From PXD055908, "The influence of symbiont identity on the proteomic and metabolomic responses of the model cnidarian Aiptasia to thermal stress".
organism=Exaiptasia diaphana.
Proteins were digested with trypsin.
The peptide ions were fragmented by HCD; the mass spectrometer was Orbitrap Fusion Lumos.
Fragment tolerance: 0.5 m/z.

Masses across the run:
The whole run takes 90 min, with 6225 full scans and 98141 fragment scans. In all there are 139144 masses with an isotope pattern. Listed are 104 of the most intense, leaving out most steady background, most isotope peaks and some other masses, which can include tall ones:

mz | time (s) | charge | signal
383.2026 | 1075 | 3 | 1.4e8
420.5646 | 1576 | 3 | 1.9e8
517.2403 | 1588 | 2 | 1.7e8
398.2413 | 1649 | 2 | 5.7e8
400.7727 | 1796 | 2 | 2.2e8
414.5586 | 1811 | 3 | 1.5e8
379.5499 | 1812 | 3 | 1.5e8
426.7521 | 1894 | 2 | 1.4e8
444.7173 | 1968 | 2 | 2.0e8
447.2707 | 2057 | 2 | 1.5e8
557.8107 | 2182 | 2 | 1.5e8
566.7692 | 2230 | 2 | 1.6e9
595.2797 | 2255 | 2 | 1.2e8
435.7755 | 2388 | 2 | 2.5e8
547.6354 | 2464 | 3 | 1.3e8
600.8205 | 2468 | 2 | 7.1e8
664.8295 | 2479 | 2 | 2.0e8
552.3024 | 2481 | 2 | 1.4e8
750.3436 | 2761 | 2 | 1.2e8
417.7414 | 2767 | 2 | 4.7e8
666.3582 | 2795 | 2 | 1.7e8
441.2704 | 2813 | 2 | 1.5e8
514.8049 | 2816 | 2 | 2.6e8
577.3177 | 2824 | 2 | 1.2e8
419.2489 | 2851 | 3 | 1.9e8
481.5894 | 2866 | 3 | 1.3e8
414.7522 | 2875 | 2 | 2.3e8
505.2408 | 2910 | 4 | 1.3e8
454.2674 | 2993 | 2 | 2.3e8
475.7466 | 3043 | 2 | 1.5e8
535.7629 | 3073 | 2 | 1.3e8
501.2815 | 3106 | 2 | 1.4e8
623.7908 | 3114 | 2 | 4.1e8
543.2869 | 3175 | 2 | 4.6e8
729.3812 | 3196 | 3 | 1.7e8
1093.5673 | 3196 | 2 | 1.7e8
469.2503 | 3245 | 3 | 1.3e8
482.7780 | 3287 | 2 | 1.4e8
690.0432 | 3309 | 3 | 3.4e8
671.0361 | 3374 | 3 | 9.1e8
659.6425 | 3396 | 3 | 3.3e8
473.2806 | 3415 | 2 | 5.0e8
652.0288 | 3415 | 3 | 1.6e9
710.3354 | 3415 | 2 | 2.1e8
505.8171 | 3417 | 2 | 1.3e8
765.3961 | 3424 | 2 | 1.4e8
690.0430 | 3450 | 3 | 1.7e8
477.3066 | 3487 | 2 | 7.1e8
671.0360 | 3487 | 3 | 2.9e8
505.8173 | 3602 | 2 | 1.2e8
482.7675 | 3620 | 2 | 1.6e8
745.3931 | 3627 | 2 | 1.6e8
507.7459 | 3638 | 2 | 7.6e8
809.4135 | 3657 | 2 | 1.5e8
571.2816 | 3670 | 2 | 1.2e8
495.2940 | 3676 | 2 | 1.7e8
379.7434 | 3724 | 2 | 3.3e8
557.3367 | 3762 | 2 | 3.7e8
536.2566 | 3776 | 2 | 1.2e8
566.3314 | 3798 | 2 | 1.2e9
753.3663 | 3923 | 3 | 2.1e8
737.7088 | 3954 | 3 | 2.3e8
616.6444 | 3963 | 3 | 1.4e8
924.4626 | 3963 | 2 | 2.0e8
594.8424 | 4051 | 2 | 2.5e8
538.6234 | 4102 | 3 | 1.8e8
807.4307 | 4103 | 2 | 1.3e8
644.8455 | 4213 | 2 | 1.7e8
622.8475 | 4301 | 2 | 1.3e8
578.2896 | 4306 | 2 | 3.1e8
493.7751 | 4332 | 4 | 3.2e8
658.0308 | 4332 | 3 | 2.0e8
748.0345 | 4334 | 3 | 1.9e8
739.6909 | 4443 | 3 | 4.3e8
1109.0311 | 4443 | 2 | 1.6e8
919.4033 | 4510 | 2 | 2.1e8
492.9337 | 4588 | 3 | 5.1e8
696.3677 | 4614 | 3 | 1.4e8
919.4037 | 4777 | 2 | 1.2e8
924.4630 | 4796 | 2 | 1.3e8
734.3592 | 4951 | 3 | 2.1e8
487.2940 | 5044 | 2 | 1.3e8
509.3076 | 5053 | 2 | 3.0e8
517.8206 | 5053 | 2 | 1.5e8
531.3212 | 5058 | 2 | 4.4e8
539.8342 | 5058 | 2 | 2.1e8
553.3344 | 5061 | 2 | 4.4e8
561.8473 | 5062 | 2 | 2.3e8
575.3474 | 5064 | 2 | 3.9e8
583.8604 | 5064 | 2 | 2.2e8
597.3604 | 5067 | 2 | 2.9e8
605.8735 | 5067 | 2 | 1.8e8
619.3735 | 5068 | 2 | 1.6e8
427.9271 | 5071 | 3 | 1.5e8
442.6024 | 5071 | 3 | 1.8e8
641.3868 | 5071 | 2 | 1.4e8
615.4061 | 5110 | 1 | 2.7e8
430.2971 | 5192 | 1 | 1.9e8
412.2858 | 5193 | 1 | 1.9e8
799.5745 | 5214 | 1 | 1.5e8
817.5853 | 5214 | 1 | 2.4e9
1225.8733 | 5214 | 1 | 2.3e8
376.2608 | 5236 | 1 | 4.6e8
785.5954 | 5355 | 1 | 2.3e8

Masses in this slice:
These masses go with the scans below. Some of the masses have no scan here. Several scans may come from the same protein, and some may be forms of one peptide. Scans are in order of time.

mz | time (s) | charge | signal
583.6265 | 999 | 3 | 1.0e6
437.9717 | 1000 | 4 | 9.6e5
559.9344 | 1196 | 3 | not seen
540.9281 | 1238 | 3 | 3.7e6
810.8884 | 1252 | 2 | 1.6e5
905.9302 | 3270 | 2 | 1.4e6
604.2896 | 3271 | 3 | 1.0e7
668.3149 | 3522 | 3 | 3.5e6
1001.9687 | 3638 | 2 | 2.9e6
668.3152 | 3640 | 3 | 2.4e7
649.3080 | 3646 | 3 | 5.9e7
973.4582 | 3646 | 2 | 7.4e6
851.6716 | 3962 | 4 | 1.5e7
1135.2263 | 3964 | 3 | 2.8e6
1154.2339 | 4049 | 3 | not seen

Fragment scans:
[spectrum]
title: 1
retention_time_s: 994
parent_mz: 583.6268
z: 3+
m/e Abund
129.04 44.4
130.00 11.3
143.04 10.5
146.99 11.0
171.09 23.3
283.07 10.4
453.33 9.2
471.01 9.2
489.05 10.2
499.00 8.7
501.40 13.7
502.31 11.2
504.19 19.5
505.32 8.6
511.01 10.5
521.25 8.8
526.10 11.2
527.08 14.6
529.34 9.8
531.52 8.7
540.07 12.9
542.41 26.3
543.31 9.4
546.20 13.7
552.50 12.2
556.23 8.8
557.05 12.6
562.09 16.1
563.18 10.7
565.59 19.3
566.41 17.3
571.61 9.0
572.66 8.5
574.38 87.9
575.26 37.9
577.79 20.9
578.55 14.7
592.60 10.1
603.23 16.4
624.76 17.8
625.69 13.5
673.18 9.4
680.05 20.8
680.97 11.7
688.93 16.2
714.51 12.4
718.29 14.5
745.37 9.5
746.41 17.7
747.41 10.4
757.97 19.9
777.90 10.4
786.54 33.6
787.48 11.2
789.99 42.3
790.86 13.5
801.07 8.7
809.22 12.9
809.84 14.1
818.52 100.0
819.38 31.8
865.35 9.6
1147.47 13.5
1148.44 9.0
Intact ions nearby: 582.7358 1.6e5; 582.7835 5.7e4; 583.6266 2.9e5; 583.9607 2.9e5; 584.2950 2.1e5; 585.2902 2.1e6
What it could be:
- LGSDQTPGKM[Oxidation]DVSNRK - 99%
Source protein: Uncharacterized protein (A0A913Y0X3)
Peaks accounted for: 129.04 (y1-H2O); 143.04 (a2); 146.99 (y1); 171.09 (b2); 504.19 (y4); 505.32 (y4 M+1); 526.10 (y9^2+); 527.08 (y14^3+); 546.20 (y15^3+); 574.38 (y10^2+); 577.79 (precursor-H2O^3+); 603.23 (y5); 624.76 (y11^2+); 688.93 (y12^2+); 718.29 (y6); 746.41 (y13^2+); 789.99 (y14^2+); 818.52 (y15^2+); 865.35 (y7); 1147.47 (y10); 1148.44 (y10 M+1)

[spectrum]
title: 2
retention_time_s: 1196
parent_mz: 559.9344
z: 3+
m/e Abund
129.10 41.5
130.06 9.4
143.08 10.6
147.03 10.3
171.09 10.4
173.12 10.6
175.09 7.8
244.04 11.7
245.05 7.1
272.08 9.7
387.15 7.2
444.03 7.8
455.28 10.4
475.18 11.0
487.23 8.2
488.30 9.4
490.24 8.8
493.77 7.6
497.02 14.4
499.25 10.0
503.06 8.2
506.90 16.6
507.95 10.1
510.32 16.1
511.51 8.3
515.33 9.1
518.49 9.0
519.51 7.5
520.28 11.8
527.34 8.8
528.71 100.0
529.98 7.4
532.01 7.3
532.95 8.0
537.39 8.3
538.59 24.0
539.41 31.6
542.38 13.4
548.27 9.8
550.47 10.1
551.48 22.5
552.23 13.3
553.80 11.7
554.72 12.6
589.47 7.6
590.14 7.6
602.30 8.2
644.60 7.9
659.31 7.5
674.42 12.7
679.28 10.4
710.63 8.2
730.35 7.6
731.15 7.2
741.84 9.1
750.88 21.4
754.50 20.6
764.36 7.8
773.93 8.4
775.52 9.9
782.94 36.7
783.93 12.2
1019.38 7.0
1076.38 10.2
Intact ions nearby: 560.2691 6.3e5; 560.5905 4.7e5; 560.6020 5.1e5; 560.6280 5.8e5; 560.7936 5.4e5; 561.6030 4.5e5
What it could be:
- LGSD[Carbamidomethyl]QTPGKM[Oxidation]DVSNR - 25%
- LGSDQTPGKM[Oxidation]D[Carbamidomethyl]VSNR - 25%
- LGSDQTPGK[Carbamidomethyl]M[Oxidation]DVSNR - 20%
The fragments leave the site open.
Source protein: Uncharacterized protein (A0A913Y0X3), if the peptide is right
Fragments explained for the first candidate: 143.08 (a2); 171.09 (b2); 175.09 (y1); 475.18 (y4); 510.32 (y9^2+); 590.14 (y5); 602.30 (b11^2+); 659.31 (b6); 754.50 (y13^2+); 782.94 (y14^2+); 1019.38 (y9)

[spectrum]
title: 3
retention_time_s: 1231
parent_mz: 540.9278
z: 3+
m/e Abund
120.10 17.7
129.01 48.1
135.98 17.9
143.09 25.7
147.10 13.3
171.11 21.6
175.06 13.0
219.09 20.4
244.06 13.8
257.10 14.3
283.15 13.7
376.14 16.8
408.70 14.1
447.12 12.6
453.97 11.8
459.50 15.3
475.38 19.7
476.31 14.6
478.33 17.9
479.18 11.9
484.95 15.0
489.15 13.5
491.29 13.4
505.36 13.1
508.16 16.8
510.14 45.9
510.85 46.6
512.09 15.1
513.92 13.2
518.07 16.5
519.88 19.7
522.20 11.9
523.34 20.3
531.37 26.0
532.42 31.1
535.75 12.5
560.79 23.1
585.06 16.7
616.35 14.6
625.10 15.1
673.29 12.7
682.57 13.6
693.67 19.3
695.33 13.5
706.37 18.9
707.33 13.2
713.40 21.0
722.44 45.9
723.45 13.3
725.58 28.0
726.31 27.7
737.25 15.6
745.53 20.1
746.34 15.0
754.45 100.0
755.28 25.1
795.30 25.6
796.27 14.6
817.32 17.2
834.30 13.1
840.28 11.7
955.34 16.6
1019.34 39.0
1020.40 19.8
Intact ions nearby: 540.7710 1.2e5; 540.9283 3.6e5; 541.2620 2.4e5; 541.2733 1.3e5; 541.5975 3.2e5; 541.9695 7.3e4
Against scan 1, the neutral mass is about 128.10 Da lighter. Shared peaks include scan 1's b2. Shifted by that mass, divided by the ion's charge: that scan's y4 to 376.14 (y3 here), y5 to 475.38 (y4 here), y7 to 737.25 (y6 here), y10 to 1019.34 (y9 here), y10^2+ to 510.14 (y9^2+ here).
What it could be:
- LGSDQTPGKM[Oxidation]DVSNR - 99%
Source protein: Uncharacterized protein (A0A913Y0X3)
Peaks accounted for: 143.09 (a2); 171.11 (b2); 175.06 (y1); 376.14 (y3); 475.38 (y4); 510.14 (y9^2+); 560.79 (y10^2+); 625.10 (y11^2+); 682.57 (y12^2+); 737.25 (y6); 754.45 (y14^2+); 1019.34 (y9); 1020.40 (y9 M+1)

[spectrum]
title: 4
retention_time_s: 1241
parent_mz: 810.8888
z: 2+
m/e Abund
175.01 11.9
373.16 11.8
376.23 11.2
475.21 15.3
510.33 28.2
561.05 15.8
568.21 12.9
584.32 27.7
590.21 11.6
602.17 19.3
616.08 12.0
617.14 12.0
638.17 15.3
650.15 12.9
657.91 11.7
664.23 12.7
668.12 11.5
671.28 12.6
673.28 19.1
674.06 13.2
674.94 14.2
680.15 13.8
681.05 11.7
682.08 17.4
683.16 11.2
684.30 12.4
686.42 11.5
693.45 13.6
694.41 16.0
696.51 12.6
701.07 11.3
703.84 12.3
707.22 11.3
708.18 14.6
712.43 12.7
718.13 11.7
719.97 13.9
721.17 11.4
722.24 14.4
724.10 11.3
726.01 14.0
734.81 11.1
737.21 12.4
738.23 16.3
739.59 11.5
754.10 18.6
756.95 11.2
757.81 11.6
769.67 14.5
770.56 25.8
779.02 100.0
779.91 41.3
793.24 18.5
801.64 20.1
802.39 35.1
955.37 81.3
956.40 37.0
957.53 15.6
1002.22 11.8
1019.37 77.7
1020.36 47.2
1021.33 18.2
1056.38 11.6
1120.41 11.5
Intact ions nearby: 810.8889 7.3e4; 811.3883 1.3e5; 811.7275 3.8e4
The same neutral mass as scan 3, at another charge and at about the same time. The peaks in common include scan 3's y1, y3, y4, y6, y9 and y9^2+.
What it could be:
- LGSDQTPGKM[Oxidation]DVSNR - 99%
Source protein: Uncharacterized protein (A0A913Y0X3)
Peaks accounted for: 175.01 (y1); 373.16 (b4); 376.23 (y3); 475.21 (y4); 510.33 (y9^2+); 584.32 (b6-H2O); 590.21 (y5); 602.17 (b6); 726.01 (y13^2+); 737.21 (y6); 738.23 (b8-H2O); 1019.37 (y9); 1020.36 (y9 M+1); 1120.41 (y10)

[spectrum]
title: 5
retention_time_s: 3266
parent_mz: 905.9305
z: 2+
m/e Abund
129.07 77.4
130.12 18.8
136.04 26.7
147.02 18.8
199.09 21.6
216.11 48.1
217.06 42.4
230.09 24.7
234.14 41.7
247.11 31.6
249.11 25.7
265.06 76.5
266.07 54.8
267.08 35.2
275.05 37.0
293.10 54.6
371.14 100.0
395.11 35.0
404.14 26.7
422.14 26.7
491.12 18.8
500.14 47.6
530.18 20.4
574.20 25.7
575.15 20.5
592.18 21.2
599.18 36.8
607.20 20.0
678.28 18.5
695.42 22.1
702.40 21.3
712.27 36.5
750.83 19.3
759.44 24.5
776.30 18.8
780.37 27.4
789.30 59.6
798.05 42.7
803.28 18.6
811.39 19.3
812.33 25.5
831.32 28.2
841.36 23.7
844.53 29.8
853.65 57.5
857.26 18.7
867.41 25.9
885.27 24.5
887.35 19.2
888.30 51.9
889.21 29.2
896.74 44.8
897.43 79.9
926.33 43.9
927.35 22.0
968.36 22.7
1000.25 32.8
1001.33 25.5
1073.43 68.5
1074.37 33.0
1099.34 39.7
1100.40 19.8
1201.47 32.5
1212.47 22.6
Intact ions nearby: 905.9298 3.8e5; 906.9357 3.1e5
What it could be:
- EYESTKFDVLVEHQS - 99%
Source protein: Uncharacterized protein (A0A913Y0X3)
Peaks accounted for: 136.04 (imm Y); 234.14 (y2); 265.06 (a2); 275.05 (b2-H2O); 293.10 (b2); 371.14 (y3); 404.14 (b3-H2O); 422.14 (b3); 491.12 (b4-H2O); 500.14 (y4); 592.18 (b5-H2O); 599.18 (y5); 695.42 (y12^2+); 712.27 (y6); 750.83 (y13-H2O^2+); 789.30 (b13^2+); 811.39 (y7); 841.36 (y14^2+); 885.27 (b7); 896.74 (precursor-H2O^2+); 926.33 (y8); 927.35 (y8 M+1); 1000.25 (b8); 1001.33 (b8 M+1); 1073.43 (y9); 1074.37 (y9 M+1); 1099.34 (b9); 1100.40 (b9 M+1); 1201.47 (y10); 1212.47 (b10)

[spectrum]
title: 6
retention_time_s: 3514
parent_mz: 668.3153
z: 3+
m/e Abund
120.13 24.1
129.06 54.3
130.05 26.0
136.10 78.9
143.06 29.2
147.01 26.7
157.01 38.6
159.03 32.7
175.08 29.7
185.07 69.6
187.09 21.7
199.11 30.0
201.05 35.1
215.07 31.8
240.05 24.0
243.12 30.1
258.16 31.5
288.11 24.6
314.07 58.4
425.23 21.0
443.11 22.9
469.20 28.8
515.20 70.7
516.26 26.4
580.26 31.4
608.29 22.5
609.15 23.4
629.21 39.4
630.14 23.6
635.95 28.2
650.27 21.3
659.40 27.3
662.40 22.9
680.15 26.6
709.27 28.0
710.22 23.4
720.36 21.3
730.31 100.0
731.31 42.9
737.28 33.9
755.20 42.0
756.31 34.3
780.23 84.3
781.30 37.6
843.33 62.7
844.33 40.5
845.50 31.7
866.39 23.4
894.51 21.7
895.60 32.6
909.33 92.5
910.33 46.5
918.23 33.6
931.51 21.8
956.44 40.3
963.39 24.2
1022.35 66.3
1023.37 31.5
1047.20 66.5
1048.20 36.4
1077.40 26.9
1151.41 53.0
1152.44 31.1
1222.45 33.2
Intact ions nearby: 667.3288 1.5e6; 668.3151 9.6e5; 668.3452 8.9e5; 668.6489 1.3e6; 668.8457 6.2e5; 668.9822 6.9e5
What it could be:
- [Carbamidomethyl]-EHSDTQYEILTNPGWR - 25%
- EH[Carbamidomethyl]SDTQYEILTNPGWR - 20%
- E[Carbamidomethyl]HSDTQYEILTNPGWR - 15%
- EHSD[Carbamidomethyl]TQYEILTNPGWR - 5%
The fragments leave the site open.
Source protein: Uncharacterized protein (A0A913Y0X3), if the peptide is right
Fragments explained for the first candidate: 136.10 (imm Y); 157.01 (y1-H2O); 159.03 (imm W); 175.08 (y1); 187.09 (b1); 258.16 (y4^2+); 314.07 (b5^2+); 515.20 (y4); 516.26 (y4 M+1); 609.15 (b5-H2O); 629.21 (y5); 662.40 (precursor-H2O^3+); 730.31 (y6); 731.31 (y6 M+1); 755.20 (b6); 843.33 (y7); 844.33 (y7 M+1); 909.33 (y15^2+); 918.23 (b7); 956.44 (y8)

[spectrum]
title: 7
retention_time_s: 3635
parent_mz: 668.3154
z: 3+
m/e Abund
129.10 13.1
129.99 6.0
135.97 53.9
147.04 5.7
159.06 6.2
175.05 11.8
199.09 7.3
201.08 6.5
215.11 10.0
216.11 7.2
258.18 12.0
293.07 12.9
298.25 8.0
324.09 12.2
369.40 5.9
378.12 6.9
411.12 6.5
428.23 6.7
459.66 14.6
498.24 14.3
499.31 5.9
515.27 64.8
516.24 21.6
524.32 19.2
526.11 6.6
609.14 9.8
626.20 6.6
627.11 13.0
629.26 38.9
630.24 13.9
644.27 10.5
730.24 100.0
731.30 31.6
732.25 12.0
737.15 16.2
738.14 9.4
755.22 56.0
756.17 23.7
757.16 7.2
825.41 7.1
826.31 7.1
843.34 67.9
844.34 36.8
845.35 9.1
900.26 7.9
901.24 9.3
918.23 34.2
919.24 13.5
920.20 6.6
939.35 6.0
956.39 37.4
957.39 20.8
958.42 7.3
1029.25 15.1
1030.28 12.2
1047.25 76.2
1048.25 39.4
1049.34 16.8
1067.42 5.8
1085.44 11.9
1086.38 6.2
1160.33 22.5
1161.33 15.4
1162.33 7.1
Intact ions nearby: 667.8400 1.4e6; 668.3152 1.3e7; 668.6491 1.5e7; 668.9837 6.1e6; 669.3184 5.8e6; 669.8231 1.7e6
What it could be:
- EH[Carbamidomethyl]SDTQYEILTNPGWR - 45%
- [Carbamidomethyl]-EHSDTQYEILTNPGWR - 15%
- E[Carbamidomethyl]HSDTQYEILTNPGWR - 15%
The fragments leave the site open.
Source protein: Uncharacterized protein (A0A913Y0X3), if the peptide is right
Fragments explained for the first candidate: 135.97 (imm Y); 159.06 (imm W); 175.05 (y1); 258.18 (y4^2+); 324.09 (b2); 378.12 (b6^2+); 411.12 (b3); 459.66 (b7^2+); 515.27 (y4 or b8-H2O^2+); 524.32 (b8^2+); 526.11 (b4); 609.14 (b5-H2O); 627.11 (b5); 629.26 (y5); 630.24 (y5 M+1); 730.24 (y6); 731.30 (y6 M+1); 737.15 (b6-H2O); 755.22 (b6); 756.17 (b6 M+1); 825.41 (y7-H2O); 843.34 (y7); 844.34 (y7 M+1); 900.26 (b7-H2O); 901.24 (b7-NH3); 918.23 (b7); 919.24 (b7 M+1); 939.35 (y8-NH3); 956.39 (y8); 957.39 (y8 M+1); 1029.25 (b8-H2O); 1030.28 (b8-H2O M+1); 1047.25 (b8); 1048.25 (b8 M+1); 1067.42 (y9-H2O); 1085.44 (y9); 1086.38 (y9 M+1); 1160.33 (b9); 1161.33 (b9 M+1)

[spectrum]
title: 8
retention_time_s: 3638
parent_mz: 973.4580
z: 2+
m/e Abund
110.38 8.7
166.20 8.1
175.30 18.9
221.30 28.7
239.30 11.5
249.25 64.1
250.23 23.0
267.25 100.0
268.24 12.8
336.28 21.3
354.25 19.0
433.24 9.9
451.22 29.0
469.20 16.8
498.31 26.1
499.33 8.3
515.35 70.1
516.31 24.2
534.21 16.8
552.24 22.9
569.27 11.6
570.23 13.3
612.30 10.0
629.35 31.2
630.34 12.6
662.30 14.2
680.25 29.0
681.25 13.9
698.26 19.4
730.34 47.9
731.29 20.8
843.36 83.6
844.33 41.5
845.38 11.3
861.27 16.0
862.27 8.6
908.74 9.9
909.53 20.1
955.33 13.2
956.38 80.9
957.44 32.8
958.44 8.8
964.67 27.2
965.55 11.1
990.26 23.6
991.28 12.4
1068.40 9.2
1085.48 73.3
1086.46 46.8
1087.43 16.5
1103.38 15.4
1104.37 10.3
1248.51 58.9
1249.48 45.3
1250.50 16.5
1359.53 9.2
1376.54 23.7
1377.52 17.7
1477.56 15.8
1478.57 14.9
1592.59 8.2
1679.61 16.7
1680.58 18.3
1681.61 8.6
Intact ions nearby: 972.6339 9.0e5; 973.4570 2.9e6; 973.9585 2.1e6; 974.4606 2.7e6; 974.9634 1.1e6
What it could be:
- EHSDTQYEILTNPGWR - 99%
Source protein: Uncharacterized protein (A0A913Y0X3)
Peaks accounted for: 267.25 (b2); 354.25 (b3); 451.22 (b4-H2O); 469.20 (b4); 515.35 (y4); 516.31 (y4 M+1); 552.24 (b5-H2O or b9^2+); 570.23 (b5); 612.30 (y5-NH3); 629.35 (y5); 630.34 (y5 M+1); 680.25 (b6-H2O); 698.26 (b6); 730.34 (y6); 731.29 (y6 M+1); 843.36 (y7); 844.33 (y7 M+1); 861.27 (b7); 862.27 (b7 M+1); 956.38 (y8); 957.44 (y8 M+1); 964.67 (precursor-H2O^2+); 990.26 (b8); 991.28 (b8 M+1); 1068.40 (y9-NH3); 1085.48 (y9); 1086.46 (y9 M+1); 1103.38 (b9); 1104.37 (b9 M+1); 1248.51 (y10); 1249.48 (y10 M+1); 1359.53 (y11-NH3); 1376.54 (y11); 1377.52 (y11 M+1); 1477.56 (y12); 1478.57 (y12 M+1); 1592.59 (y13); 1679.61 (y14); 1680.58 (y14 M+1)

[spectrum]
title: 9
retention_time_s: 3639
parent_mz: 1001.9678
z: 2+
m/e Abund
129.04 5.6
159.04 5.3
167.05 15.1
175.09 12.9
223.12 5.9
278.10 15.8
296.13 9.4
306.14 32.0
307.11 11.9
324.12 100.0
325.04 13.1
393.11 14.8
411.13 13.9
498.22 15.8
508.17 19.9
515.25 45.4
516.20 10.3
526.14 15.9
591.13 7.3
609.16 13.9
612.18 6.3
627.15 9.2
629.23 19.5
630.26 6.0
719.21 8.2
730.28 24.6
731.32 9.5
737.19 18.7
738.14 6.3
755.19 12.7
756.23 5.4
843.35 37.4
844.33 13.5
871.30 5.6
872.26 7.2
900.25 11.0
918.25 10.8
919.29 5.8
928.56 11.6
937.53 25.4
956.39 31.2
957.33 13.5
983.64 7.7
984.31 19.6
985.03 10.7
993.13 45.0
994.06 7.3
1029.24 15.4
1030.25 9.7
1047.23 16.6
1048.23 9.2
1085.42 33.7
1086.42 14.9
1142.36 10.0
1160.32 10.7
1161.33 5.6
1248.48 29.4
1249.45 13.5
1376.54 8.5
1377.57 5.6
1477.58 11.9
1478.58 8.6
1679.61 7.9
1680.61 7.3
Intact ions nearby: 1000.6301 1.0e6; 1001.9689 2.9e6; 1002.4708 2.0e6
Compared with scan 8, this peptide measures about 57.02 Da heavier. Recurring here: scan 8's y6, y7, y8, y9, y10, y11, y12 and y14. Moved by the same mass: scan 8's b2 to 324.12, b3 to 411.13, b4 to 526.14, b5 to 627.15, b6 to 755.19.
What it could be:
- [Carbamidomethyl]-EHSDTQYEILTNPGWR - 55%
- EH[Carbamidomethyl]SDTQYEILTNPGWR - 20%
The fragments leave the site open.
Source protein: Uncharacterized protein (A0A913Y0X3), if the peptide is right
Fragments explained for the first candidate: 175.09 (y1); 296.13 (a2); 306.14 (b2-H2O); 324.12 (b2); 393.11 (b3-H2O); 411.13 (b3); 498.22 (y4-NH3 or a4); 508.17 (b4-H2O); 515.25 (y4); 516.20 (y4 M+1); 526.14 (b4); 609.16 (b5-H2O); 612.18 (y5-NH3); 627.15 (b5); 629.23 (y5); 630.26 (y5 M+1); 730.28 (y6); 731.32 (y6 M+1); 737.19 (b6-H2O); 755.19 (b6); 756.23 (b6 M+1); 843.35 (y7); 844.33 (y7 M+1); 900.25 (b7-H2O); 918.25 (b7); 919.29 (b7 M+1); 956.39 (y8); 957.33 (y8 M+1); 993.13 (precursor-H2O^2+); 1029.24 (b8-H2O); 1047.23 (b8); 1048.23 (b8 M+1); 1085.42 (y9); 1086.42 (y9 M+1); 1142.36 (b9-H2O); 1160.32 (b9); 1161.33 (b9 M+1); 1248.48 (y10); 1249.45 (y10 M+1); 1376.54 (y11); 1377.57 (y11 M+1); 1477.58 (y12); 1478.58 (y12 M+1); 1679.61 (y14); 1680.61 (y14 M+1)

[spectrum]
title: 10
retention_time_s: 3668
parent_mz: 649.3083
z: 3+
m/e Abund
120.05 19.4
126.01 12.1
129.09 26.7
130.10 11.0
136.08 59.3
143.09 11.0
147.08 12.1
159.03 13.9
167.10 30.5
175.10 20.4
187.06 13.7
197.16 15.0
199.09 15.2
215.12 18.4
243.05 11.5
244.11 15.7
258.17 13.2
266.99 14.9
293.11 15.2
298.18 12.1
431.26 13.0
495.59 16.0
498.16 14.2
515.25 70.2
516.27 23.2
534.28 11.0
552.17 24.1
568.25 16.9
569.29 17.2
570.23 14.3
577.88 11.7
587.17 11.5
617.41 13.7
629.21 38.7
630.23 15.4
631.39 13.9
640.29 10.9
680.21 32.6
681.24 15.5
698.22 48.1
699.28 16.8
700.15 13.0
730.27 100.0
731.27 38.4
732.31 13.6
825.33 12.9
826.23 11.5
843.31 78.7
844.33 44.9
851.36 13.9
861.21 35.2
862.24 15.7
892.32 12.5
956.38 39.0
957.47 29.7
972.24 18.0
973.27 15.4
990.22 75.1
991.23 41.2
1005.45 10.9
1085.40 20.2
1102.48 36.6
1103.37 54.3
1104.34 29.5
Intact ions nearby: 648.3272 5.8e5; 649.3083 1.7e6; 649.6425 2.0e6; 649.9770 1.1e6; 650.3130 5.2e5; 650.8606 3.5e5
Same neutral mass as scan 8, at another charge and at about the same time. Recurring here: that scan's b7, b8, b9, y4, y5, y6, y7 and y8.
What it could be:
- EHSDTQYEILTNPGWR - 99%
Source protein: Uncharacterized protein (A0A913Y0X3)
Peaks accounted for: 136.08 (imm Y); 159.03 (imm W); 175.10 (y1); 258.17 (y4^2+); 266.99 (b2); 431.26 (b7^2+); 495.59 (b8^2+); 498.16 (y4-NH3); 515.25 (y4); 516.27 (y4 M+1); 552.17 (b9^2+ or b5-H2O); 629.21 (y5); 630.23 (y5 M+1); 698.22 (b6); 699.28 (b6 M+1); 730.27 (y6); 731.27 (y6 M+1); 825.33 (y7-H2O); 843.31 (y7); 844.33 (y7 M+1); 861.21 (b7); 862.24 (b7 M+1); 956.38 (y8); 957.47 (y8 M+1); 972.24 (b8-H2O); 990.22 (b8); 991.23 (b8 M+1); 1085.40 (y9 or b9-H2O); 1103.37 (b9); 1104.34 (b9 M+1)

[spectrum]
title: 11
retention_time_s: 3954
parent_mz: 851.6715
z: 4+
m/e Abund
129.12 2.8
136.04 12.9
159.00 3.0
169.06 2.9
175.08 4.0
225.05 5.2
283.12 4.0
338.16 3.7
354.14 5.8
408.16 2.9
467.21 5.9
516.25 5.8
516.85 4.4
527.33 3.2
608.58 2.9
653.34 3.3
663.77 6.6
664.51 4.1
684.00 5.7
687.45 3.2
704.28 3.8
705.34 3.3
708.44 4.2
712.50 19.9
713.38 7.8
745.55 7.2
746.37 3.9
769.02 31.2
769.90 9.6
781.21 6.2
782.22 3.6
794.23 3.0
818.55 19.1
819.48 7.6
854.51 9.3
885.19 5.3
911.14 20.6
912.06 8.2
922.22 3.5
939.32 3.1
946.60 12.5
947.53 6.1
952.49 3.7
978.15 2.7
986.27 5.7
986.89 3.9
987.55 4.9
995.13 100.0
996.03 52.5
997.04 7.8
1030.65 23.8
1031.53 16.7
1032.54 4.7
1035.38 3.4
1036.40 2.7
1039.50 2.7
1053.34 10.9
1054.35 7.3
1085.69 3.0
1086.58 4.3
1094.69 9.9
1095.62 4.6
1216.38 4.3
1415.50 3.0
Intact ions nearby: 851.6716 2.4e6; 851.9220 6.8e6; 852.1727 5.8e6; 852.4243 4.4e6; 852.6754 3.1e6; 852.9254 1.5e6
What it could be:
- SHLEWQASGGYQAPANAVLGGYDNGRPVYVAR - 99%
Source protein: Uncharacterized protein (A0A913Y0X3)
Peaks accounted for: 136.04 (imm Y); 159.00 (imm W); 175.08 (y1); 225.05 (b2); 338.16 (b3); 467.21 (b4); 516.25 (y9^2+); 527.33 (b10^2+); 653.34 (b5); 704.28 (y6); 708.44 (b13^2+); 712.50 (y13^2+); 769.02 (y14^2+); 781.21 (b6); 782.22 (b6 M+1); 818.55 (y15^2+); 911.14 (y17^2+); 922.22 (b8-NH3); 939.32 (b8); 946.60 (y18^2+); 995.13 (y19^2+); 1030.65 (y20^2+); 1035.38 (b10-H2O); 1053.34 (b10); 1054.35 (b10 M+1); 1094.69 (y21^2+); 1216.38 (b11); 1415.50 (b13)

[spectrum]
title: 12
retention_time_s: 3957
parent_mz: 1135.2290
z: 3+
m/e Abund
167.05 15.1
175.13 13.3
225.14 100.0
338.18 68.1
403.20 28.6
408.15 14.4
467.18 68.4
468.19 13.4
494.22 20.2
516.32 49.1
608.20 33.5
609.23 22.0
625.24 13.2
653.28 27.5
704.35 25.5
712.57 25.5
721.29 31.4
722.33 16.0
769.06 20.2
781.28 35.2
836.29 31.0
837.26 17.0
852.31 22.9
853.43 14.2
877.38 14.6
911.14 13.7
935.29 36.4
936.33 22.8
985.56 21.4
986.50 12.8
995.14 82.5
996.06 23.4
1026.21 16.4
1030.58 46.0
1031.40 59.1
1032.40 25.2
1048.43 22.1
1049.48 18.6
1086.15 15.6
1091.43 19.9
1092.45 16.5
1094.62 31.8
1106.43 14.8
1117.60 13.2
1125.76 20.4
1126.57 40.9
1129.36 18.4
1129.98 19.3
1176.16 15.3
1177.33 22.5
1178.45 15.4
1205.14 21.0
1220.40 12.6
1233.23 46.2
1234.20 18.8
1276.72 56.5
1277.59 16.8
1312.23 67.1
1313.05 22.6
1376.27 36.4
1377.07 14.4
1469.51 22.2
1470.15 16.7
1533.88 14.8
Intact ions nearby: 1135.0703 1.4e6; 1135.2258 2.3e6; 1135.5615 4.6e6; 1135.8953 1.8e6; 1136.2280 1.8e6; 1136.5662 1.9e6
Same neutral mass as scan 11, at another charge and at about the same time. The peaks in common include that scan's y6, y9^2+, y13^2+, y14^2+, y17^2+, y19^2+, y20^2+ and y21^2+.
What it could be:
- SHLEWQASGGYQAPANAVLGGYDNGRPVYVAR - 99%
Source protein: Uncharacterized protein (A0A913Y0X3)
Peaks accounted for: 175.13 (y1); 225.14 (b2); 338.18 (b3); 467.18 (b4); 468.19 (b4 M+1); 516.32 (y9^2+); 653.28 (b5); 704.35 (y6); 712.57 (y13^2+); 769.06 (y14^2+); 781.28 (b6); 852.31 (b7); 853.43 (b7 M+1); 911.14 (y17^2+); 995.14 (y19^2+); 1030.58 (y20^2+); 1031.40 (y9); 1032.40 (y9 M+1); 1048.43 (b21^2+); 1094.62 (y21^2+); 1106.43 (y31^3+); 1129.98 (b22^2+); 1176.16 (y22^2+); 1233.23 (y24^2+); 1276.72 (y25^2+); 1312.23 (y26^2+); 1376.27 (y27^2+); 1469.51 (y28^2+); 1533.88 (y29^2+)

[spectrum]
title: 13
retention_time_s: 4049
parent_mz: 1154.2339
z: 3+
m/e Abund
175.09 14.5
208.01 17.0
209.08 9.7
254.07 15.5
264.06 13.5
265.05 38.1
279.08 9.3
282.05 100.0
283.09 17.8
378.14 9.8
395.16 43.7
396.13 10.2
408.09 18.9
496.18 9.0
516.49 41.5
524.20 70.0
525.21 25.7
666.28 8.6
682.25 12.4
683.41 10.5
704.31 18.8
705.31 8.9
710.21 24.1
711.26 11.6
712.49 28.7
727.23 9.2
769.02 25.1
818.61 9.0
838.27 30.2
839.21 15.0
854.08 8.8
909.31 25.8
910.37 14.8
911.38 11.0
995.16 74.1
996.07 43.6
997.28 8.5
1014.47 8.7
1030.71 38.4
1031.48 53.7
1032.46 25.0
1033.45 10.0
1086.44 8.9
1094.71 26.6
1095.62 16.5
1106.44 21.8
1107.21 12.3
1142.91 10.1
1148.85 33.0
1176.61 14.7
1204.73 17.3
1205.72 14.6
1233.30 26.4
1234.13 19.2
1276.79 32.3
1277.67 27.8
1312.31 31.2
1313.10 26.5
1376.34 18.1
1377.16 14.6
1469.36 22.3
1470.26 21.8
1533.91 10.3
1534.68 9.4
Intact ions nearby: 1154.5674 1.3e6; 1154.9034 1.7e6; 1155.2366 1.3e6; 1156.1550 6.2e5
Against scan 12, the neutral mass is about 57.01 Da heavier. Shared peaks include that scan's y21^2+, y24^2+, y25^2+, y26^2+, y27^2+, y28^2+, y29^2+ and y31^3+. Moved by the same mass: that scan's b2 to 282.05, b3 to 395.16, b4 to 524.20, b5 to 710.21, b6 to 838.27.
What it could be:
- [Carbamidomethyl]-SHLEWQASGGYQAPANAVLGGYDNGRPVYVAR - 50%
- SH[Carbamidomethyl]LEWQASGGYQAPANAVLGGYDNGRPVYVAR - 20%
The fragments leave the site open.
Source protein: Uncharacterized protein (A0A913Y0X3), if the peptide is right
Fragments explained for the first candidate: 175.09 (y1); 254.07 (a2); 264.06 (b2-H2O); 282.05 (b2); 395.16 (b3); 396.13 (b3 M+1); 496.18 (a4); 516.49 (y9^2+); 524.20 (b4); 525.21 (b4 M+1); 682.25 (a5); 704.31 (y6); 705.31 (y6 M+1); 710.21 (b5); 711.26 (b5 M+1); 712.49 (y13^2+); 769.02 (y14^2+); 818.61 (y15^2+); 838.27 (b6); 839.21 (b6 M+1); 854.08 (y16^2+); 909.31 (b7); 910.37 (b7 M+1); 995.16 (y19^2+); 1014.47 (y9-NH3); 1030.71 (y20^2+); 1031.48 (y9); 1032.46 (y9 M+1); 1094.71 (y21^2+); 1106.44 (y31^3+); 1204.73 (y23^2+); 1233.30 (y24^2+); 1276.79 (y25^2+); 1312.31 (y26^2+); 1376.34 (y27^2+); 1469.36 (y28^2+); 1533.91 (y29^2+)

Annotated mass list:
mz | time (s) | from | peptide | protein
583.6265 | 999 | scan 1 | LGSDQTPGKM[Oxidation]DVSNRK | Uncharacterized protein (A0A913Y0X3)
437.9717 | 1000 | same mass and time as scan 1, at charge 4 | LGSDQTPGKM[Oxidation]DVSNRK | Uncharacterized protein (A0A913Y0X3)
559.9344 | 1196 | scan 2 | LGSD[Carbamidomethyl]QTPGKM[Oxidation]DVSNR (only a guess) | Uncharacterized protein (A0A913Y0X3), if the peptide is right
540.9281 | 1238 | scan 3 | LGSDQTPGKM[Oxidation]DVSNR | Uncharacterized protein (A0A913Y0X3)
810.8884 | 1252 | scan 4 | LGSDQTPGKM[Oxidation]DVSNR | Uncharacterized protein (A0A913Y0X3)
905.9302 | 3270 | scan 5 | EYESTKFDVLVEHQS | Uncharacterized protein (A0A913Y0X3)
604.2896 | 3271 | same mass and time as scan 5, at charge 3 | EYESTKFDVLVEHQS | Uncharacterized protein (A0A913Y0X3)
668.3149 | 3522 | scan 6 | [Carbamidomethyl]-EHSDTQYEILTNPGWR (only a guess) | Uncharacterized protein (A0A913Y0X3), if the peptide is right
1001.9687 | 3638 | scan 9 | [Carbamidomethyl]-EHSDTQYEILTNPGWR (uncertain) | Uncharacterized protein (A0A913Y0X3), if the peptide is right
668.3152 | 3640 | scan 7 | EH[Carbamidomethyl]SDTQYEILTNPGWR (only a guess) | Uncharacterized protein (A0A913Y0X3), if the peptide is right
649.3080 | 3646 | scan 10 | EHSDTQYEILTNPGWR | Uncharacterized protein (A0A913Y0X3)
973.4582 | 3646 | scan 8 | EHSDTQYEILTNPGWR | Uncharacterized protein (A0A913Y0X3)
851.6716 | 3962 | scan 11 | SHLEWQASGGYQAPANAVLGGYDNGRPVYVAR | Uncharacterized protein (A0A913Y0X3)
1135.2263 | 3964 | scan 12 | SHLEWQASGGYQAPANAVLGGYDNGRPVYVAR | Uncharacterized protein (A0A913Y0X3)
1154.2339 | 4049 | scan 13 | [Carbamidomethyl]-SHLEWQASGGYQAPANAVLGGYDNGRPVYVAR (uncertain) | Uncharacterized protein (A0A913Y0X3), if the peptide is right

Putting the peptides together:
- Scans 1, 3, 4, 5, 8, 10, 11 and 12: 5 peptides of Uncharacterized protein (A0A913Y0X3). These scans cover residues 65-80, 89-136 and 164-178 of its 208 residues. Scans 2, 6, 7, 9 and 13 may belong here too.